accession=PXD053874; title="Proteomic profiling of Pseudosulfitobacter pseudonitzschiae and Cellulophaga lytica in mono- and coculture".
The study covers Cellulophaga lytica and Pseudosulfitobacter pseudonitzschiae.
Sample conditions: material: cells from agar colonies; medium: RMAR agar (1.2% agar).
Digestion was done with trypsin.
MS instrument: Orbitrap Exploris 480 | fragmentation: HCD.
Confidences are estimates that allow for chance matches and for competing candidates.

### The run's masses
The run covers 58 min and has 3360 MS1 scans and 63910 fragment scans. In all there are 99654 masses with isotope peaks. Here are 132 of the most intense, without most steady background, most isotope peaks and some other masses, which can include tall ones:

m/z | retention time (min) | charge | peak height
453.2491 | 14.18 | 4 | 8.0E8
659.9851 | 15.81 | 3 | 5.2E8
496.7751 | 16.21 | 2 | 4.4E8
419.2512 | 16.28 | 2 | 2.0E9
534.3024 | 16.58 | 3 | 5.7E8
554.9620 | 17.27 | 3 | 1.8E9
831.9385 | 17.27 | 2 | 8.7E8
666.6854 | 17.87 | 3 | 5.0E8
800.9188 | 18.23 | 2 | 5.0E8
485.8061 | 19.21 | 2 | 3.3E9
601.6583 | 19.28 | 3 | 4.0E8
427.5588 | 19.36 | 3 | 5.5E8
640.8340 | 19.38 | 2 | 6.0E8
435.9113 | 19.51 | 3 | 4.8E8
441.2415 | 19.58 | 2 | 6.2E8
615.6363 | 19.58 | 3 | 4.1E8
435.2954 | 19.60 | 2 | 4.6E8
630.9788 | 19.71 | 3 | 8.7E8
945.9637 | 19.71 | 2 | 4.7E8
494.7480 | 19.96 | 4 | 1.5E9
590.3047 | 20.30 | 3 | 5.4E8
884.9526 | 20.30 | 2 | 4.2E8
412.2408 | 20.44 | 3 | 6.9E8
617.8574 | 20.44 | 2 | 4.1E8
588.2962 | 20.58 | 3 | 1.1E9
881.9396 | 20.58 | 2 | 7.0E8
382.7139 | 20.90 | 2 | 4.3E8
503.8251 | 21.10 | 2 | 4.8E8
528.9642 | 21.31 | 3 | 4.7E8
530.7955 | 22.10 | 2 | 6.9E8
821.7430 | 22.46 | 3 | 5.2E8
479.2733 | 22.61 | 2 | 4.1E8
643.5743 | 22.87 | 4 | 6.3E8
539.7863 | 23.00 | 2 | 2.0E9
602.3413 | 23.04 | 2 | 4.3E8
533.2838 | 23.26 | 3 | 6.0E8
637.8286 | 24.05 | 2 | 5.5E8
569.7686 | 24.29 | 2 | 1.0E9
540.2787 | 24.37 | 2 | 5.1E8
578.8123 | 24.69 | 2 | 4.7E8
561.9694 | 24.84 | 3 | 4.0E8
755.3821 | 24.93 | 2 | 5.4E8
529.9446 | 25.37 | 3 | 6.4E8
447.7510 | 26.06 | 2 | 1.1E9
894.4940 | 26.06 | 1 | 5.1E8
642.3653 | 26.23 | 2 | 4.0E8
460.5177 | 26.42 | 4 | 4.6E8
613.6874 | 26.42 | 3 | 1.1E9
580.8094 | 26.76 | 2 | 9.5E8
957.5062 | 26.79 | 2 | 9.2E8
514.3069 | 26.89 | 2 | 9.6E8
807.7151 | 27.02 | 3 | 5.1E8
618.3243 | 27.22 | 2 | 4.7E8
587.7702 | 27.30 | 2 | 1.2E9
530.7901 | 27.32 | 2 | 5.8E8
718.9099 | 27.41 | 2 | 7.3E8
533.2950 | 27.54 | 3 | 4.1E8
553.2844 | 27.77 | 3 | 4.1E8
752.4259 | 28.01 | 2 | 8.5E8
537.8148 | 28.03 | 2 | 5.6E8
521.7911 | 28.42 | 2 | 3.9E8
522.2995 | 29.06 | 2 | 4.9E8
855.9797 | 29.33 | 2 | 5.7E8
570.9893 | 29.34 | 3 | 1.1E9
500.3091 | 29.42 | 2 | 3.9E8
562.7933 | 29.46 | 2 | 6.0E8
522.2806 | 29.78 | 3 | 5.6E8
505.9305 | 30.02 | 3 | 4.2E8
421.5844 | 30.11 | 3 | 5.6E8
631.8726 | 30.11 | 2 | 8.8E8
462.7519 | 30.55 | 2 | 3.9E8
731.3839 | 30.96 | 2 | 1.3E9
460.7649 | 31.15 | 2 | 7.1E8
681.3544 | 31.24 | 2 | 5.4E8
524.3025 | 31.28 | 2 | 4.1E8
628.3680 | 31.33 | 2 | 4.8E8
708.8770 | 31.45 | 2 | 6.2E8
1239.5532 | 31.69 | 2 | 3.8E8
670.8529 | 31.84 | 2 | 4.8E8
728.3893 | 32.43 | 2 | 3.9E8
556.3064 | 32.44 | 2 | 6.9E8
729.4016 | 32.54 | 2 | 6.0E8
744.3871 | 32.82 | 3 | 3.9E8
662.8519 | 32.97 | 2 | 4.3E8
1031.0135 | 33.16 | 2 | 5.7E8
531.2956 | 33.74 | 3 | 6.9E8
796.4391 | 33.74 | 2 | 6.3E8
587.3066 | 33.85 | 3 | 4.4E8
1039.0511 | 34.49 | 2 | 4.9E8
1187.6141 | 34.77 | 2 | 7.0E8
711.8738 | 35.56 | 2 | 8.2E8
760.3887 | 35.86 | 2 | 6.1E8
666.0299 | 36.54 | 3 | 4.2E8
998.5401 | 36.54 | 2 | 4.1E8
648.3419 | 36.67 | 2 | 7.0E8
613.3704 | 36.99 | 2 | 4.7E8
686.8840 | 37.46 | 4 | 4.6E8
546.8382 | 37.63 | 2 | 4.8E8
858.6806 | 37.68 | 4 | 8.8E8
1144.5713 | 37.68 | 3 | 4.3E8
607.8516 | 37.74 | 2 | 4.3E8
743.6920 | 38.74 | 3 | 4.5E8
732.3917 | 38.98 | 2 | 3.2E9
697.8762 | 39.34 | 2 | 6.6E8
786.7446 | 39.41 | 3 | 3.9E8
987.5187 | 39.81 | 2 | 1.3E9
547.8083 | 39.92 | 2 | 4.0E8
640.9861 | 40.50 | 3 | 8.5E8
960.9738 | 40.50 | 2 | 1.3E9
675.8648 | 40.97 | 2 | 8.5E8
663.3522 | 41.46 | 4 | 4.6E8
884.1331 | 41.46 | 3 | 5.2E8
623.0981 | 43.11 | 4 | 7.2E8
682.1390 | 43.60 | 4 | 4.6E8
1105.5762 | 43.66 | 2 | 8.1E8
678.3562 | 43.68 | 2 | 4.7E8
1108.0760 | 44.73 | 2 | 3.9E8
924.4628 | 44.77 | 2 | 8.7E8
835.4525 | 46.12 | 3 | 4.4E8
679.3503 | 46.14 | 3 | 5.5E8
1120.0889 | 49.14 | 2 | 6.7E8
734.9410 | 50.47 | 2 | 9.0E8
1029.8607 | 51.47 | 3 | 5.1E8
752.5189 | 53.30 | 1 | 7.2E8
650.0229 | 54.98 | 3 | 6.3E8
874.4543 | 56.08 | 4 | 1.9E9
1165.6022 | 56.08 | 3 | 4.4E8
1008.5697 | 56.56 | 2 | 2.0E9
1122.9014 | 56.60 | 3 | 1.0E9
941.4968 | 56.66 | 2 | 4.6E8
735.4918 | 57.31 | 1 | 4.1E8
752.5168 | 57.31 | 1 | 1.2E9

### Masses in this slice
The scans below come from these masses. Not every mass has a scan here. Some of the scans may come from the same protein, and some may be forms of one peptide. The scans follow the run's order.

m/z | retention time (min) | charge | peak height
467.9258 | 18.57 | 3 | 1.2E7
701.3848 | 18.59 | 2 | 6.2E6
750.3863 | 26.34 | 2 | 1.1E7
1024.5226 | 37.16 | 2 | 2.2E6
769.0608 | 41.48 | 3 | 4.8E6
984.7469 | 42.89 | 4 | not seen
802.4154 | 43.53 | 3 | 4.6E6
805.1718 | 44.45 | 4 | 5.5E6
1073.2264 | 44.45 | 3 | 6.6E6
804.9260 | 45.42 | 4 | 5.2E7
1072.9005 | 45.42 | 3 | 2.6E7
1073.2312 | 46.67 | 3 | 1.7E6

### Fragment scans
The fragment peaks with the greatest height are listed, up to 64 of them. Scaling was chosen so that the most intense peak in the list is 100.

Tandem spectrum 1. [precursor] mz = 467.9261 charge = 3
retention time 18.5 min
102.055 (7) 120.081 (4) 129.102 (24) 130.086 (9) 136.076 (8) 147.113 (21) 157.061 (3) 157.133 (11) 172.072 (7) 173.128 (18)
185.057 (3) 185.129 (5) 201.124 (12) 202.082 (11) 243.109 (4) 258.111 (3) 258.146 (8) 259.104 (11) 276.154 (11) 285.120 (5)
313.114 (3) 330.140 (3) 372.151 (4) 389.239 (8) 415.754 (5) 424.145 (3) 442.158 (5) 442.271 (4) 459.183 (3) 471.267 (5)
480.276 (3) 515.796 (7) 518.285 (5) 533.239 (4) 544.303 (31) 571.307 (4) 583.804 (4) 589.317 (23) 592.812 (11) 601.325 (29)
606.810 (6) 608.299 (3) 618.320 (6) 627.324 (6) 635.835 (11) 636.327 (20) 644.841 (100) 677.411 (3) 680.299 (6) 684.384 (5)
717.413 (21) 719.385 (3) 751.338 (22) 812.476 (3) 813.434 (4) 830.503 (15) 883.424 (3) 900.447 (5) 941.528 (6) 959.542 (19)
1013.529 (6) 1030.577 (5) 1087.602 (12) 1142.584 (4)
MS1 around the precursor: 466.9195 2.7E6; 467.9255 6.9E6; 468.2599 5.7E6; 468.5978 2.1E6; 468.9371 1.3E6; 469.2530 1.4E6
What each peak is: imm. E at 102.055; y(1)-H2O at 129.102; y(1)-NH3 at 130.086; y(1) at 147.113; internal NG at 172.072; a(2) at 173.128; b(2) at 201.124; internal SN at 202.082; internal NGA at 243.109; y(2)-H2O at 258.146; internal SNG at 259.104; y(2) at 276.154; internal SNGA at 330.140; internal NGAE at 372.151; y(3) at 389.239; y(7)++ at 415.754; y(8)-H2O++ at 471.267; y(8)++ at 480.276; y(9)++ at 515.796; y(4) at 518.285; y(10)++ at 544.303; y(5)-H2O at 571.307; y(5) at 589.317; y(11)-NH3++ at 592.812; y(11)++ at 601.325; y(12)-H2O++ at 635.835; y(12)-NH3++ at 636.327; y(12)++ at 644.841; y(6) at 717.413; y(7)-H2O at 812.476; y(7) at 830.503; y(8)-H2O at 941.528; y(8) at 959.542; b(10) at 1013.529; y(9) at 1030.577; y(10) at 1087.602
Suggested sequence: ISNGAEIKAEIEK
How sure: confident

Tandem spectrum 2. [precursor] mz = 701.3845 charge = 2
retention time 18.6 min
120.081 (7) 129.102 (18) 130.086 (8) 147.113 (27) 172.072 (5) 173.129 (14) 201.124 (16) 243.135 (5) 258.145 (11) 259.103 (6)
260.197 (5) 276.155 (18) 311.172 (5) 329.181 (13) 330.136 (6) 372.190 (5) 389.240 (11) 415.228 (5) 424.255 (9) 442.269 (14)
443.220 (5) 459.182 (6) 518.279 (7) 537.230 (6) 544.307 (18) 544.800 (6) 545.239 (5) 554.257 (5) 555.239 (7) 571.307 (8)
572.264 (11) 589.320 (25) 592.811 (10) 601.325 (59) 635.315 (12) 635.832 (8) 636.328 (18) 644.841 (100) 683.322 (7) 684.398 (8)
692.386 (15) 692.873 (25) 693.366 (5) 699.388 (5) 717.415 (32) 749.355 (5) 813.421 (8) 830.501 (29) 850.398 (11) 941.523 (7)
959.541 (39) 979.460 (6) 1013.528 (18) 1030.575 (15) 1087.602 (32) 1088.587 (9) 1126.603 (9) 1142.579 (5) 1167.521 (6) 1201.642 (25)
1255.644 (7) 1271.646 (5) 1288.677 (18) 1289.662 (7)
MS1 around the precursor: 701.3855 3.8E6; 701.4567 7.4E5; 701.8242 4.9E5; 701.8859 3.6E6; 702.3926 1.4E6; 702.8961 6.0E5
The same neutral mass as scan 1, at another charge and at about the same time. The peaks in common include scan 1's y(6), y(7), y(8), y(9), y(10), y(10)++, y(11)++ and y(12)++.
What each peak is: y(1)-H2O at 129.102; y(1)-NH3 at 130.086; y(1) at 147.113; internal NG at 172.072; a(2) at 173.129; b(2) at 201.124; internal EI at 243.135; y(2)-H2O at 258.145; internal SNG at 259.103; y(2) at 276.155; internal KAE-H2O at 311.172; internal KAE at 329.181; b(4) at 372.190; y(3) at 389.240; a(5) at 415.228; internal AEIK at 442.269; b(5) at 443.220; y(4) at 518.279; y(10)++ at 544.307; b(6)-H2O at 554.257; b(6)-NH3 at 555.239; y(5)-H2O at 571.307; b(6) at 572.264; y(5) at 589.320; y(11)-NH3++ at 592.811; y(11)++ at 601.325; y(12)-H2O++ at 635.832; y(12)-NH3++ at 636.328; y(12)++ at 644.841; p-H2O++ at 692.386; p-NH3++ at 692.873; y(6) at 717.415; y(7) at 830.501; y(8)-H2O at 941.523; y(8) at 959.541; b(10) at 1013.528; y(9) at 1030.575; y(10) at 1087.602; b(11) at 1126.603; y(11) at 1201.642; b(12) at 1255.644; y(12)-NH3 at 1271.646; y(12) at 1288.677
Suggested sequence: ISNGAEIKAEIEK
How sure: confident

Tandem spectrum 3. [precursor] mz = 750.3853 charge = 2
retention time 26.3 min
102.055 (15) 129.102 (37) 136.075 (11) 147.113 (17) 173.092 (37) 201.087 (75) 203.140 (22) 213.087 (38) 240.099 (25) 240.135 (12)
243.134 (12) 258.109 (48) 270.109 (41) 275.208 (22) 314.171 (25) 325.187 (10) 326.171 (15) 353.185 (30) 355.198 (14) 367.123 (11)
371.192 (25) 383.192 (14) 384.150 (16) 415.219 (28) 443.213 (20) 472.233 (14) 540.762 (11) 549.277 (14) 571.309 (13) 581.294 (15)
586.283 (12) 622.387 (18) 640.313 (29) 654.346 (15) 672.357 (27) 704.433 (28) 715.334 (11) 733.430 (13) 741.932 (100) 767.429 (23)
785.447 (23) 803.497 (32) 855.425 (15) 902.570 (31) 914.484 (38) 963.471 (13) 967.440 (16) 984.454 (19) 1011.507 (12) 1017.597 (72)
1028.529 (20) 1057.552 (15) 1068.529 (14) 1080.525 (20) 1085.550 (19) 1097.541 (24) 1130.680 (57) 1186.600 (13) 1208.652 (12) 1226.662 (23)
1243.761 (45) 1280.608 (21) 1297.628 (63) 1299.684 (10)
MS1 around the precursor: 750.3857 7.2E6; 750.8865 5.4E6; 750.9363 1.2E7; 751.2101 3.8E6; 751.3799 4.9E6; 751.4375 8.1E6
What each peak is: imm. E at 102.055; a(2) at 173.092; b(2) at 201.087; y(2) at 203.140; internal GPD at 270.109; b(3) at 314.171; internal PDL at 326.171; internal GPDL at 383.192; internal NGPD at 384.150; y(4) at 415.219; b(4) at 443.213; b(5) at 571.309; y(6) at 586.283; b(12)-H2O++ at 640.313; b(6)-H2O at 654.346; b(6) at 672.357; y(7) at 715.334; b(7)-H2O at 767.429; b(7) at 785.447; b(8) at 914.484; b(9)-NH3 at 1011.507; b(9) at 1028.529; y(10) at 1057.552; b(10)-NH3 at 1068.529; b(10) at 1085.550; y(11) at 1186.600; b(12)-NH3 at 1280.608; b(12) at 1297.628; y(12) at 1299.684
Suggested sequence: AEIEKTIENGPDLA
How sure: confident

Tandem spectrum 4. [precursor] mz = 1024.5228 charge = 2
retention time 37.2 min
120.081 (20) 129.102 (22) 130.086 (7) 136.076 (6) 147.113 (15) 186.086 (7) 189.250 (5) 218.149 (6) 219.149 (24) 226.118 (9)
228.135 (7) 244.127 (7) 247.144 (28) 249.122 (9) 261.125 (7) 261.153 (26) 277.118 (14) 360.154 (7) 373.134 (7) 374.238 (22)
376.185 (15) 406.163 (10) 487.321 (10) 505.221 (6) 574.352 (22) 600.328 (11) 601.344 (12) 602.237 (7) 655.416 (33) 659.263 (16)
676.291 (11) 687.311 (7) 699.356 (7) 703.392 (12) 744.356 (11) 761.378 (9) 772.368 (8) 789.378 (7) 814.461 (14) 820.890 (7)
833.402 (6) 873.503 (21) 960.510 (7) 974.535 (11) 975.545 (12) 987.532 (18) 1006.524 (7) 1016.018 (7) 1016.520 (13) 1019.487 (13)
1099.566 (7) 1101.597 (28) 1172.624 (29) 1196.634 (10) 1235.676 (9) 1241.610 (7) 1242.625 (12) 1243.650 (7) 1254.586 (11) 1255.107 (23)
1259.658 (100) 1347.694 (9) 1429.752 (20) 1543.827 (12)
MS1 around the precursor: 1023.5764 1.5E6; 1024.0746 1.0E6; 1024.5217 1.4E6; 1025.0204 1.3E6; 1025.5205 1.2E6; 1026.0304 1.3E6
What each peak is: imm. F at 120.081; y(1)-H2O at 129.102; y(1)-NH3 at 130.086; y(1) at 147.113; internal AN at 186.086; a(2) at 219.149; internal LN at 228.135; y(2)-NH3 at 244.127; b(2) at 247.144; internal FE-CO at 249.122; y(2) at 261.153; internal FE at 277.118; internal EEN at 373.134; y(3) at 374.238; b(3) at 376.185; y(4) at 487.321; b(4) at 505.221; y(5) at 574.352; b(5)-NH3 at 602.237; b(6)-NH3 at 659.263; b(6) at 676.291; y(6) at 703.392; a(7) at 761.378; b(7) at 789.378; y(8) at 873.503; y(9) at 987.532; p-NH3++ at 1016.018; p-NH3++ iso1 at 1016.520; y(10) at 1101.597; y(11) at 1172.624; y(12)-NH3 at 1242.625; y(12) at 1259.658; y(14) at 1429.752; y(15) at 1543.827
Suggested sequence: VFEENGISANNGLESLLNK
How sure: confident

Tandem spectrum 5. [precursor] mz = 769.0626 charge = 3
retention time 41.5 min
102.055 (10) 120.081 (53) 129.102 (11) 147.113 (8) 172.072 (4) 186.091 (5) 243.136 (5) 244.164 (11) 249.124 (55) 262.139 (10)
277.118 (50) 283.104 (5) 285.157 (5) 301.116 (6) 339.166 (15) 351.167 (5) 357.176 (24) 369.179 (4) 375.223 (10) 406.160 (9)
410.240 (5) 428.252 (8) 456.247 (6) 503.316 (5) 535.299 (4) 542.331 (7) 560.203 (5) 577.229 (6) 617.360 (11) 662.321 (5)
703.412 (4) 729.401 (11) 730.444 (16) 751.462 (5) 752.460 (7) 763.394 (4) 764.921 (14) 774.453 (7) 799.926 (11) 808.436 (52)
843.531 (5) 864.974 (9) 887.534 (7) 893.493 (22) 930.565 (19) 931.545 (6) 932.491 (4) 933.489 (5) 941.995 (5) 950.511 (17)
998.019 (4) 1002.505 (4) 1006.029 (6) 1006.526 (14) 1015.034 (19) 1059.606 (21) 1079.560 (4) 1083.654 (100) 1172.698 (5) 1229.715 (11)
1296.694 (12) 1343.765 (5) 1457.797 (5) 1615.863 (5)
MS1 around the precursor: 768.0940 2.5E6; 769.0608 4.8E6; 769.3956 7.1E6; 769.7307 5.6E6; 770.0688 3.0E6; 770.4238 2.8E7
What each peak is: imm. E at 102.055; imm. F at 120.081; y(1)-H2O at 129.102; y(1) at 147.113; internal NG at 172.072; internal LE at 243.136; a(2) at 249.124; y(2) at 262.139; b(2) at 277.118; internal ENG-H2O at 283.104; internal NGI at 285.157; internal ENG at 301.116; y(3) at 375.223; b(3) at 406.160; internal SLLN at 428.252; y(4) at 503.316; b(5)-NH3 at 560.203; b(5) at 577.229; y(5) at 617.360; y(13)++ at 729.401; y(6) at 730.444; p-NH3+++ at 763.394; y(14)++ at 764.921; y(15)-NH3++ at 799.926; y(15)++ at 808.436; y(7) at 843.531; y(16)++ at 864.974; y(17)++ at 893.493; y(8) at 930.565; y(18)-NH3++ at 941.995; y(18)++ at 950.511; y(19)-H2O++ at 1006.029; y(19)-NH3++ at 1006.526; y(19)++ at 1015.034; y(9) at 1059.606; y(20)++ at 1079.560; y(10) at 1172.698; y(11) at 1229.715; y(12) at 1343.765; y(13) at 1457.797; y(15) at 1615.863
Suggested sequence: FEENGISANNGLESLLNKLDK
How sure: confident

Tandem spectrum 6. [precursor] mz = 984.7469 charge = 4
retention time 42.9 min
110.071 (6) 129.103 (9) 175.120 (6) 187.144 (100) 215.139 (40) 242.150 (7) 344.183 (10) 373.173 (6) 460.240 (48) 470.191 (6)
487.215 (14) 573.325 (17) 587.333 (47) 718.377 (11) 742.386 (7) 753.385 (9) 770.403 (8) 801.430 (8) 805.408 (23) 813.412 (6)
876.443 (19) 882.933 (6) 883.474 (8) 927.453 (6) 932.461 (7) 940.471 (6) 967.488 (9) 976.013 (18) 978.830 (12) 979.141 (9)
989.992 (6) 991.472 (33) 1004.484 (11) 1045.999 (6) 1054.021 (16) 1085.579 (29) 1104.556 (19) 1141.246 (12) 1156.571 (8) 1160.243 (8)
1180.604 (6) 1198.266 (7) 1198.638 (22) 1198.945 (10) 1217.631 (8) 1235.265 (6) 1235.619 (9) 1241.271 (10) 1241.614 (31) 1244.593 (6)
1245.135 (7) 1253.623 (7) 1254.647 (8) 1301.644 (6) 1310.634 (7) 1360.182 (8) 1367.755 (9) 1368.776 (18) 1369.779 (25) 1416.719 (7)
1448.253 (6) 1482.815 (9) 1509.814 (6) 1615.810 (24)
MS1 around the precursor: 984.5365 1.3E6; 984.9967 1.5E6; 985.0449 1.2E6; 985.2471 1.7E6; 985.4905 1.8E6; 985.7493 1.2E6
What each peak is: imm. H at 110.071; y(1) at 175.120; a(2) at 187.144; b(2) at 215.139; b(3) at 344.183; y(5) at 587.333; y(6) at 718.377; y(7) at 805.408; y(8) at 876.443; y(9) at 991.472; y(10) at 1104.556; y(34)+++ at 1198.266; y(11) at 1217.631; y(35)+++ at 1241.271; y(35)+++ iso1 at 1241.614; b(24)-NH3++ at 1244.593; b(25)-H2O++ at 1301.644; b(25)++ at 1310.634; b(26)++ at 1360.182; b(27)++ at 1416.719; y(15) at 1615.810
Suggested sequence: TIEN(+0.98)GPDLAMVNSDKGITNLHVPSDVIIDASMPAMIR
How sure: likely
Other possibilities: TIENGPDLAMVNSDKGITN(+0.98)LHVPSDVIIDASMPAMIR, unlikely; TIENGPDLAMVN(+0.98)SDKGITNLHVPSDVIIDASMPAMIR, unlikely
Localization is not certain.

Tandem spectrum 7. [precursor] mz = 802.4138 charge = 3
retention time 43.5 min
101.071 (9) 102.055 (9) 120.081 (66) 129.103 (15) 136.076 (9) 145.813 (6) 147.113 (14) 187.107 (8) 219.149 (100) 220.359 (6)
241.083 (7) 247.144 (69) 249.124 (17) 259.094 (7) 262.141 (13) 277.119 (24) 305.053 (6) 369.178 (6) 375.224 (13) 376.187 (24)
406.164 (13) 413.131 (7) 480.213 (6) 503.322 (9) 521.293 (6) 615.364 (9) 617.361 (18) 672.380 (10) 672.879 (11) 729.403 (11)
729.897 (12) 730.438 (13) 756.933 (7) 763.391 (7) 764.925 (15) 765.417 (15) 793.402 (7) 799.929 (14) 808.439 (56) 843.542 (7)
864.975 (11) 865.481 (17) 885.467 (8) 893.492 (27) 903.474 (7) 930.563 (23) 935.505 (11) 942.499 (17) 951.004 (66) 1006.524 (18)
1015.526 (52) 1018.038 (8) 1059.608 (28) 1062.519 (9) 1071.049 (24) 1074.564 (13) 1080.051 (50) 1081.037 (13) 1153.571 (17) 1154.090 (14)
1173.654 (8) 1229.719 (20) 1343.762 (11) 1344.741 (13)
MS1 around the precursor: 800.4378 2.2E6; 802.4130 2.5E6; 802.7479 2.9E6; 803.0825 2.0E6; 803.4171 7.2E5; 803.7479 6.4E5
Compared with scan 5, the neutral mass is about 100.05 Da heavier. Recurring here: scan 5's y(9), y(11), y(12), y(13)++, y(14)++, y(15)++, y(16)++ and y(17)++.
What each peak is: imm. E at 102.055; imm. F at 120.081; y(1)-H2O at 129.103; y(1) at 147.113; a(2) at 219.149; internal EE-H2O at 241.083; b(2) at 247.144; internal FE-CO at 249.124; internal EE at 259.094; y(2) at 262.141; internal FE at 277.119; y(3) at 375.224; b(3) at 376.187; internal FEE at 406.164; y(4) at 503.322; y(11)++ at 615.364; y(5) at 617.361; y(12)++ at 672.380; y(12)++ iso1 at 672.879; y(13)++ at 729.403; y(6) at 730.438; y(14)++ at 764.925; y(15)-NH3++ at 799.929; y(15)++ at 808.439; y(7) at 843.542; y(16)++ at 864.975; y(16)++ iso1 at 865.481; y(17)++ at 893.492; y(8) at 930.563; y(18)-NH3++ at 942.499; y(18)++ at 951.004; y(19)-H2O++ at 1006.524; y(19)++ at 1015.526; y(9) at 1059.608; y(20)-H2O++ at 1071.049; y(20)++ at 1080.051; y(21)++ at 1153.571; y(11) at 1229.719; y(12) at 1343.762
Suggested sequence: VFEEN(+0.98)GISANNGLESLLNKLDK
How sure: confident

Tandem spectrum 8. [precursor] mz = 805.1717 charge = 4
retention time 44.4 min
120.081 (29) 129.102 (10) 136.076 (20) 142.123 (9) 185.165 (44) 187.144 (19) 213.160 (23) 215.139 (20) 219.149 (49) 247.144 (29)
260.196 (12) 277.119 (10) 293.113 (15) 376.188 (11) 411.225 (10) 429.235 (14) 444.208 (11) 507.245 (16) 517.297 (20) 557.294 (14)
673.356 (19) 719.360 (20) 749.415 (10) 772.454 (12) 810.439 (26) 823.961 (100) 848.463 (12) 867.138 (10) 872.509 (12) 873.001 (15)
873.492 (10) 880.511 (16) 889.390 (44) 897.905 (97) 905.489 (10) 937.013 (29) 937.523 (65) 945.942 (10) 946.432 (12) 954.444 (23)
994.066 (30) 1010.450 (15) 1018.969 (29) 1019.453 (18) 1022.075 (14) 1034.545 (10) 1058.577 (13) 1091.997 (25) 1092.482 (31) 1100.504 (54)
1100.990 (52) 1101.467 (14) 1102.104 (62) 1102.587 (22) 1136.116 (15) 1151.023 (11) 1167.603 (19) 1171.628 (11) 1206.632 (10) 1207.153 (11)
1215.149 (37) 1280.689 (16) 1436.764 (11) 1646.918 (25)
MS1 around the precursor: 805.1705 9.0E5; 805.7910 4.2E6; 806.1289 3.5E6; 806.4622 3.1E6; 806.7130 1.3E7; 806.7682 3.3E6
What each peak is: imm. F at 120.081; y(1)-H2O at 129.102; a(2) at 219.149; b(2) at 247.144; y(2) at 260.196; b(3) at 376.188; y(5) at 517.297; y(7) at 719.360; y(23)+++ at 810.439; y(25)+++ at 867.138; y(16)++ at 872.509; y(17)++ at 937.013; y(19)++ at 1022.075; y(21)++ at 1136.116; y(22)++ at 1171.628; y(23)-NH3++ at 1206.632; y(23)++ at 1215.149
Suggested sequence: VFEENGISANNGLESLLNKLDKISN(+0.98)GAEIK
How sure: probable

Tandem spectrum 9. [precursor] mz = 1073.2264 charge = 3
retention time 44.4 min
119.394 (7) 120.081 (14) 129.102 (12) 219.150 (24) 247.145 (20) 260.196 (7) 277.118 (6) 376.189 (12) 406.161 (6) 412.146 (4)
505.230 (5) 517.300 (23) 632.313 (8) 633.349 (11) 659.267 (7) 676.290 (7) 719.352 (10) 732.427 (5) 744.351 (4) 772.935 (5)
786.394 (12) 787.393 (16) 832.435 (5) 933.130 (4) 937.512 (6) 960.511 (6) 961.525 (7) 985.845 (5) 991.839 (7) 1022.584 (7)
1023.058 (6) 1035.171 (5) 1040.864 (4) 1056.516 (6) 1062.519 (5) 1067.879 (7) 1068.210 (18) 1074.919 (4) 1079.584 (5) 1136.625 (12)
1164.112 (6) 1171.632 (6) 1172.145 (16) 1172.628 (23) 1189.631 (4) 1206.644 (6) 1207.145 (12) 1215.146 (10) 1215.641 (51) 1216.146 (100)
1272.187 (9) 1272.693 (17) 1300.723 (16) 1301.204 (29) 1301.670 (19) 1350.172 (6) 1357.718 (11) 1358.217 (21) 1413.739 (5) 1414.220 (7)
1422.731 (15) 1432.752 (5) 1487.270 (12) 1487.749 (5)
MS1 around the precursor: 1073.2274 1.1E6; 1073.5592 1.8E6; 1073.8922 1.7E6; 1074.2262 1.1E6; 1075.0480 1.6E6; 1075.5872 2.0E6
The same neutral mass as scan 8, at another charge and at about the same time. Recurring here: that scan's b(2), b(3), y(2), y(5), y(7), y(22)++ and y(23)++.
What each peak is: imm. F at 120.081; y(1)-H2O at 129.102; a(2) at 219.150; b(2) at 247.145; y(2) at 260.196; b(3) at 376.189; internal FEE at 406.161; b(4) at 505.230; y(5) at 517.300; y(6) at 632.313; b(6)-NH3 at 659.267; b(6) at 676.290; y(7) at 719.352; y(8) at 832.435; y(22)++ at 1171.632; y(23)-NH3++ at 1206.644; y(23)-NH3++ iso1 at 1207.145; y(23)++ at 1215.146; y(13)-NH3 at 1413.739
Suggested sequence: VFEENGISANNGLESLLNKLDKISN(+0.98)GAEIK
How sure: probable

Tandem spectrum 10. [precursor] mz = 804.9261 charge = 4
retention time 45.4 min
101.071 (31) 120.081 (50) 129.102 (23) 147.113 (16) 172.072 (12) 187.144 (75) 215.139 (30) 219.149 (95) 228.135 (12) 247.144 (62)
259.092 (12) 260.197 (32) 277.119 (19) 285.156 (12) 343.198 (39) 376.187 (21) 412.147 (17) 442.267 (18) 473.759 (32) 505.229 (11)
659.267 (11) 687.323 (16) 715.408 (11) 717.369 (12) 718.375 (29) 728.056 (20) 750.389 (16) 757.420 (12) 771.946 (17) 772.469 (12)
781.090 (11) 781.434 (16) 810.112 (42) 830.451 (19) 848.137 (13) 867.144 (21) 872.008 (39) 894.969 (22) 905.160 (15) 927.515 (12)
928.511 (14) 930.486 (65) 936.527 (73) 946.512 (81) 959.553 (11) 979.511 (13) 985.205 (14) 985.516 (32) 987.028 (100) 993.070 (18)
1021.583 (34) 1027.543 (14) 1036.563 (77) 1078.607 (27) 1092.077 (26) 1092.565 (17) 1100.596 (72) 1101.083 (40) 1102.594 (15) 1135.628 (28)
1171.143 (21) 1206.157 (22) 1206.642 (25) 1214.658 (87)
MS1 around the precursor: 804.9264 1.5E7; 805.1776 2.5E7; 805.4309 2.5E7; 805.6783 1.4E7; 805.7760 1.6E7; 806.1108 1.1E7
Against scan 9, this peptide measures about 0.98 Da lighter. Shared peaks include scan 9's b(2), b(3), b(4) and y(2). Moved by the same mass, divided by the ion's charge: scan 9's y(7) to 718.375, y(22)++ to 1171.143, y(23)++ to 1214.658.
What each peak is: imm. F at 120.081; y(1)-H2O at 129.102; y(1) at 147.113; internal NG at 172.072; a(2) at 219.149; internal LN at 228.135; b(2) at 247.144; internal EE at 259.092; y(2) at 260.197; internal FE at 277.119; internal NGI at 285.156; b(3) at 376.187; y(4)-H2O at 442.267; b(4) at 505.229; b(6)-NH3 at 659.267; y(13)++ at 715.408; y(7) at 718.375; y(21)+++ at 757.420; y(14)++ at 771.946; y(22)+++ at 781.090; y(23)+++ at 810.112; y(16)++ at 872.008; y(17)-H2O++ at 927.515; y(17)++ at 936.527; y(9) at 959.553; y(18)++ at 993.070; y(19)++ at 1021.583; y(20)++ at 1078.607; y(21)++ at 1135.628; y(22)++ at 1171.143; y(23)-NH3++ at 1206.157; y(23)++ at 1214.658
Suggested sequence: VFEENGISANNGLESLLNKLDKISNGAEIK
How sure: confident

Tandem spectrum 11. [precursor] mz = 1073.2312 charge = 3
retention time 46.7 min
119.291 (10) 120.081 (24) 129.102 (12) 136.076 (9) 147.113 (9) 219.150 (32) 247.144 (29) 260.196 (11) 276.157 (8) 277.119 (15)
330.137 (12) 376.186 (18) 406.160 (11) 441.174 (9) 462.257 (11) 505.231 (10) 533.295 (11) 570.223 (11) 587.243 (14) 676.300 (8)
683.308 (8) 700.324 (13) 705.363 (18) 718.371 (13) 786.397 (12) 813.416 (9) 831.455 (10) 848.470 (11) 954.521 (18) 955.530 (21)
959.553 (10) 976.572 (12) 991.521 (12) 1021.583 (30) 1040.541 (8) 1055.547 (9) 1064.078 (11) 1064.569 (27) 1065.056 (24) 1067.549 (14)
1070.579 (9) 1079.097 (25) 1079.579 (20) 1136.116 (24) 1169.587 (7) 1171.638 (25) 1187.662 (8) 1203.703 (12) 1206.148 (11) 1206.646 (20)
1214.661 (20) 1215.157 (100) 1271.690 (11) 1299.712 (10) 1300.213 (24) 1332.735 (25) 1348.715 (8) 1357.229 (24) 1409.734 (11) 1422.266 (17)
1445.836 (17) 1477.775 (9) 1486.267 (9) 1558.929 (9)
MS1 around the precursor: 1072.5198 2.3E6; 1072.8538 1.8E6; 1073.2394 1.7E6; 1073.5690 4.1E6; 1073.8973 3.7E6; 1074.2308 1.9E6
The same neutral mass as scan 8, in a different charge state, but 2 min later. A modification may sit on another residue here, which would move the fragments between the two sites. The peaks in common include scan 8's b(2), b(3), y(2), y(21)++, y(22)++ and y(23)++.
What each peak is: imm. F at 120.081; y(1)-H2O at 129.102; y(1) at 147.113; a(2) at 219.150; b(2) at 247.144; y(2) at 260.196; internal FE at 277.119; b(3) at 376.186; internal FEE at 406.160; b(4) at 505.231; b(6) at 676.300; y(7) at 718.371; y(8) at 831.455; y(9) at 959.553; y(19)++ at 1021.583; p-NH3+++ at 1067.549; y(20)-NH3++ at 1070.579; y(20)++ at 1079.097; y(21)++ at 1136.116; y(22)++ at 1171.638; y(11) at 1187.662; y(23)-H2O++ at 1206.148; y(23)-NH3++ at 1206.646; y(23)++ at 1215.157; y(24)++ at 1271.690; y(25)++ at 1300.213; y(26)-NH3++ at 1348.715; y(26)++ at 1357.229; y(28)-NH3++ at 1477.775; y(28)++ at 1486.267
Suggested sequence: VFEENGISANN(+0.98)GLESLLNKLDKISNGAEIK
How sure: probable

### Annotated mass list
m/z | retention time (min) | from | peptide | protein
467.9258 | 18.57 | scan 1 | ISNGAEIKAEIEK | Isocitrate dehydrogenase [NADP] (F0RFA8)
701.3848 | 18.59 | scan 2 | ISNGAEIKAEIEK | Isocitrate dehydrogenase [NADP] (F0RFA8)
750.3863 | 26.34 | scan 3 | AEIEKTIENGPDLA | Isocitrate dehydrogenase [NADP] (F0RFA8)
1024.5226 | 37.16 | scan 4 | VFEENGISANNGLESLLNK | Isocitrate dehydrogenase [NADP] (F0RFA8)
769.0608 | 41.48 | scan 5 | FEENGISANNGLESLLNKLDK | Isocitrate dehydrogenase [NADP] (F0RFA8)
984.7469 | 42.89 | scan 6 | TIEN(+0.98)GPDLAMVNSDKGITNLHVPSDVIIDASMPAMIR (site uncertain) | Isocitrate dehydrogenase [NADP] (F0RFA8)
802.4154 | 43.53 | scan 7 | VFEEN(+0.98)GISANNGLESLLNKLDK | Isocitrate dehydrogenase [NADP] (F0RFA8)
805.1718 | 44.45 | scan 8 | VFEENGISANNGLESLLNKLDKISN(+0.98)GAEIK | Isocitrate dehydrogenase [NADP] (F0RFA8)
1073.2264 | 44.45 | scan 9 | VFEENGISANNGLESLLNKLDKISN(+0.98)GAEIK | Isocitrate dehydrogenase [NADP] (F0RFA8)
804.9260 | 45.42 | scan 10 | VFEENGISANNGLESLLNKLDKISNGAEIK | Isocitrate dehydrogenase [NADP] (F0RFA8)
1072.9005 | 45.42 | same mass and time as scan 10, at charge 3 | VFEENGISANNGLESLLNKLDKISNGAEIK | Isocitrate dehydrogenase [NADP] (F0RFA8)
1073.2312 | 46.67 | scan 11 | VFEENGISANN(+0.98)GLESLLNKLDKISNGAEIK | Isocitrate dehydrogenase [NADP] (F0RFA8)

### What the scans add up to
- Scans 1, 2, 3, 4, 5, 6, 7, 8, 9, 10 and 11: 7 peptides of Isocitrate dehydrogenase [NADP] (Celly_0015, F0RFA8). These scans cover residues 283-354 of its 736 residues.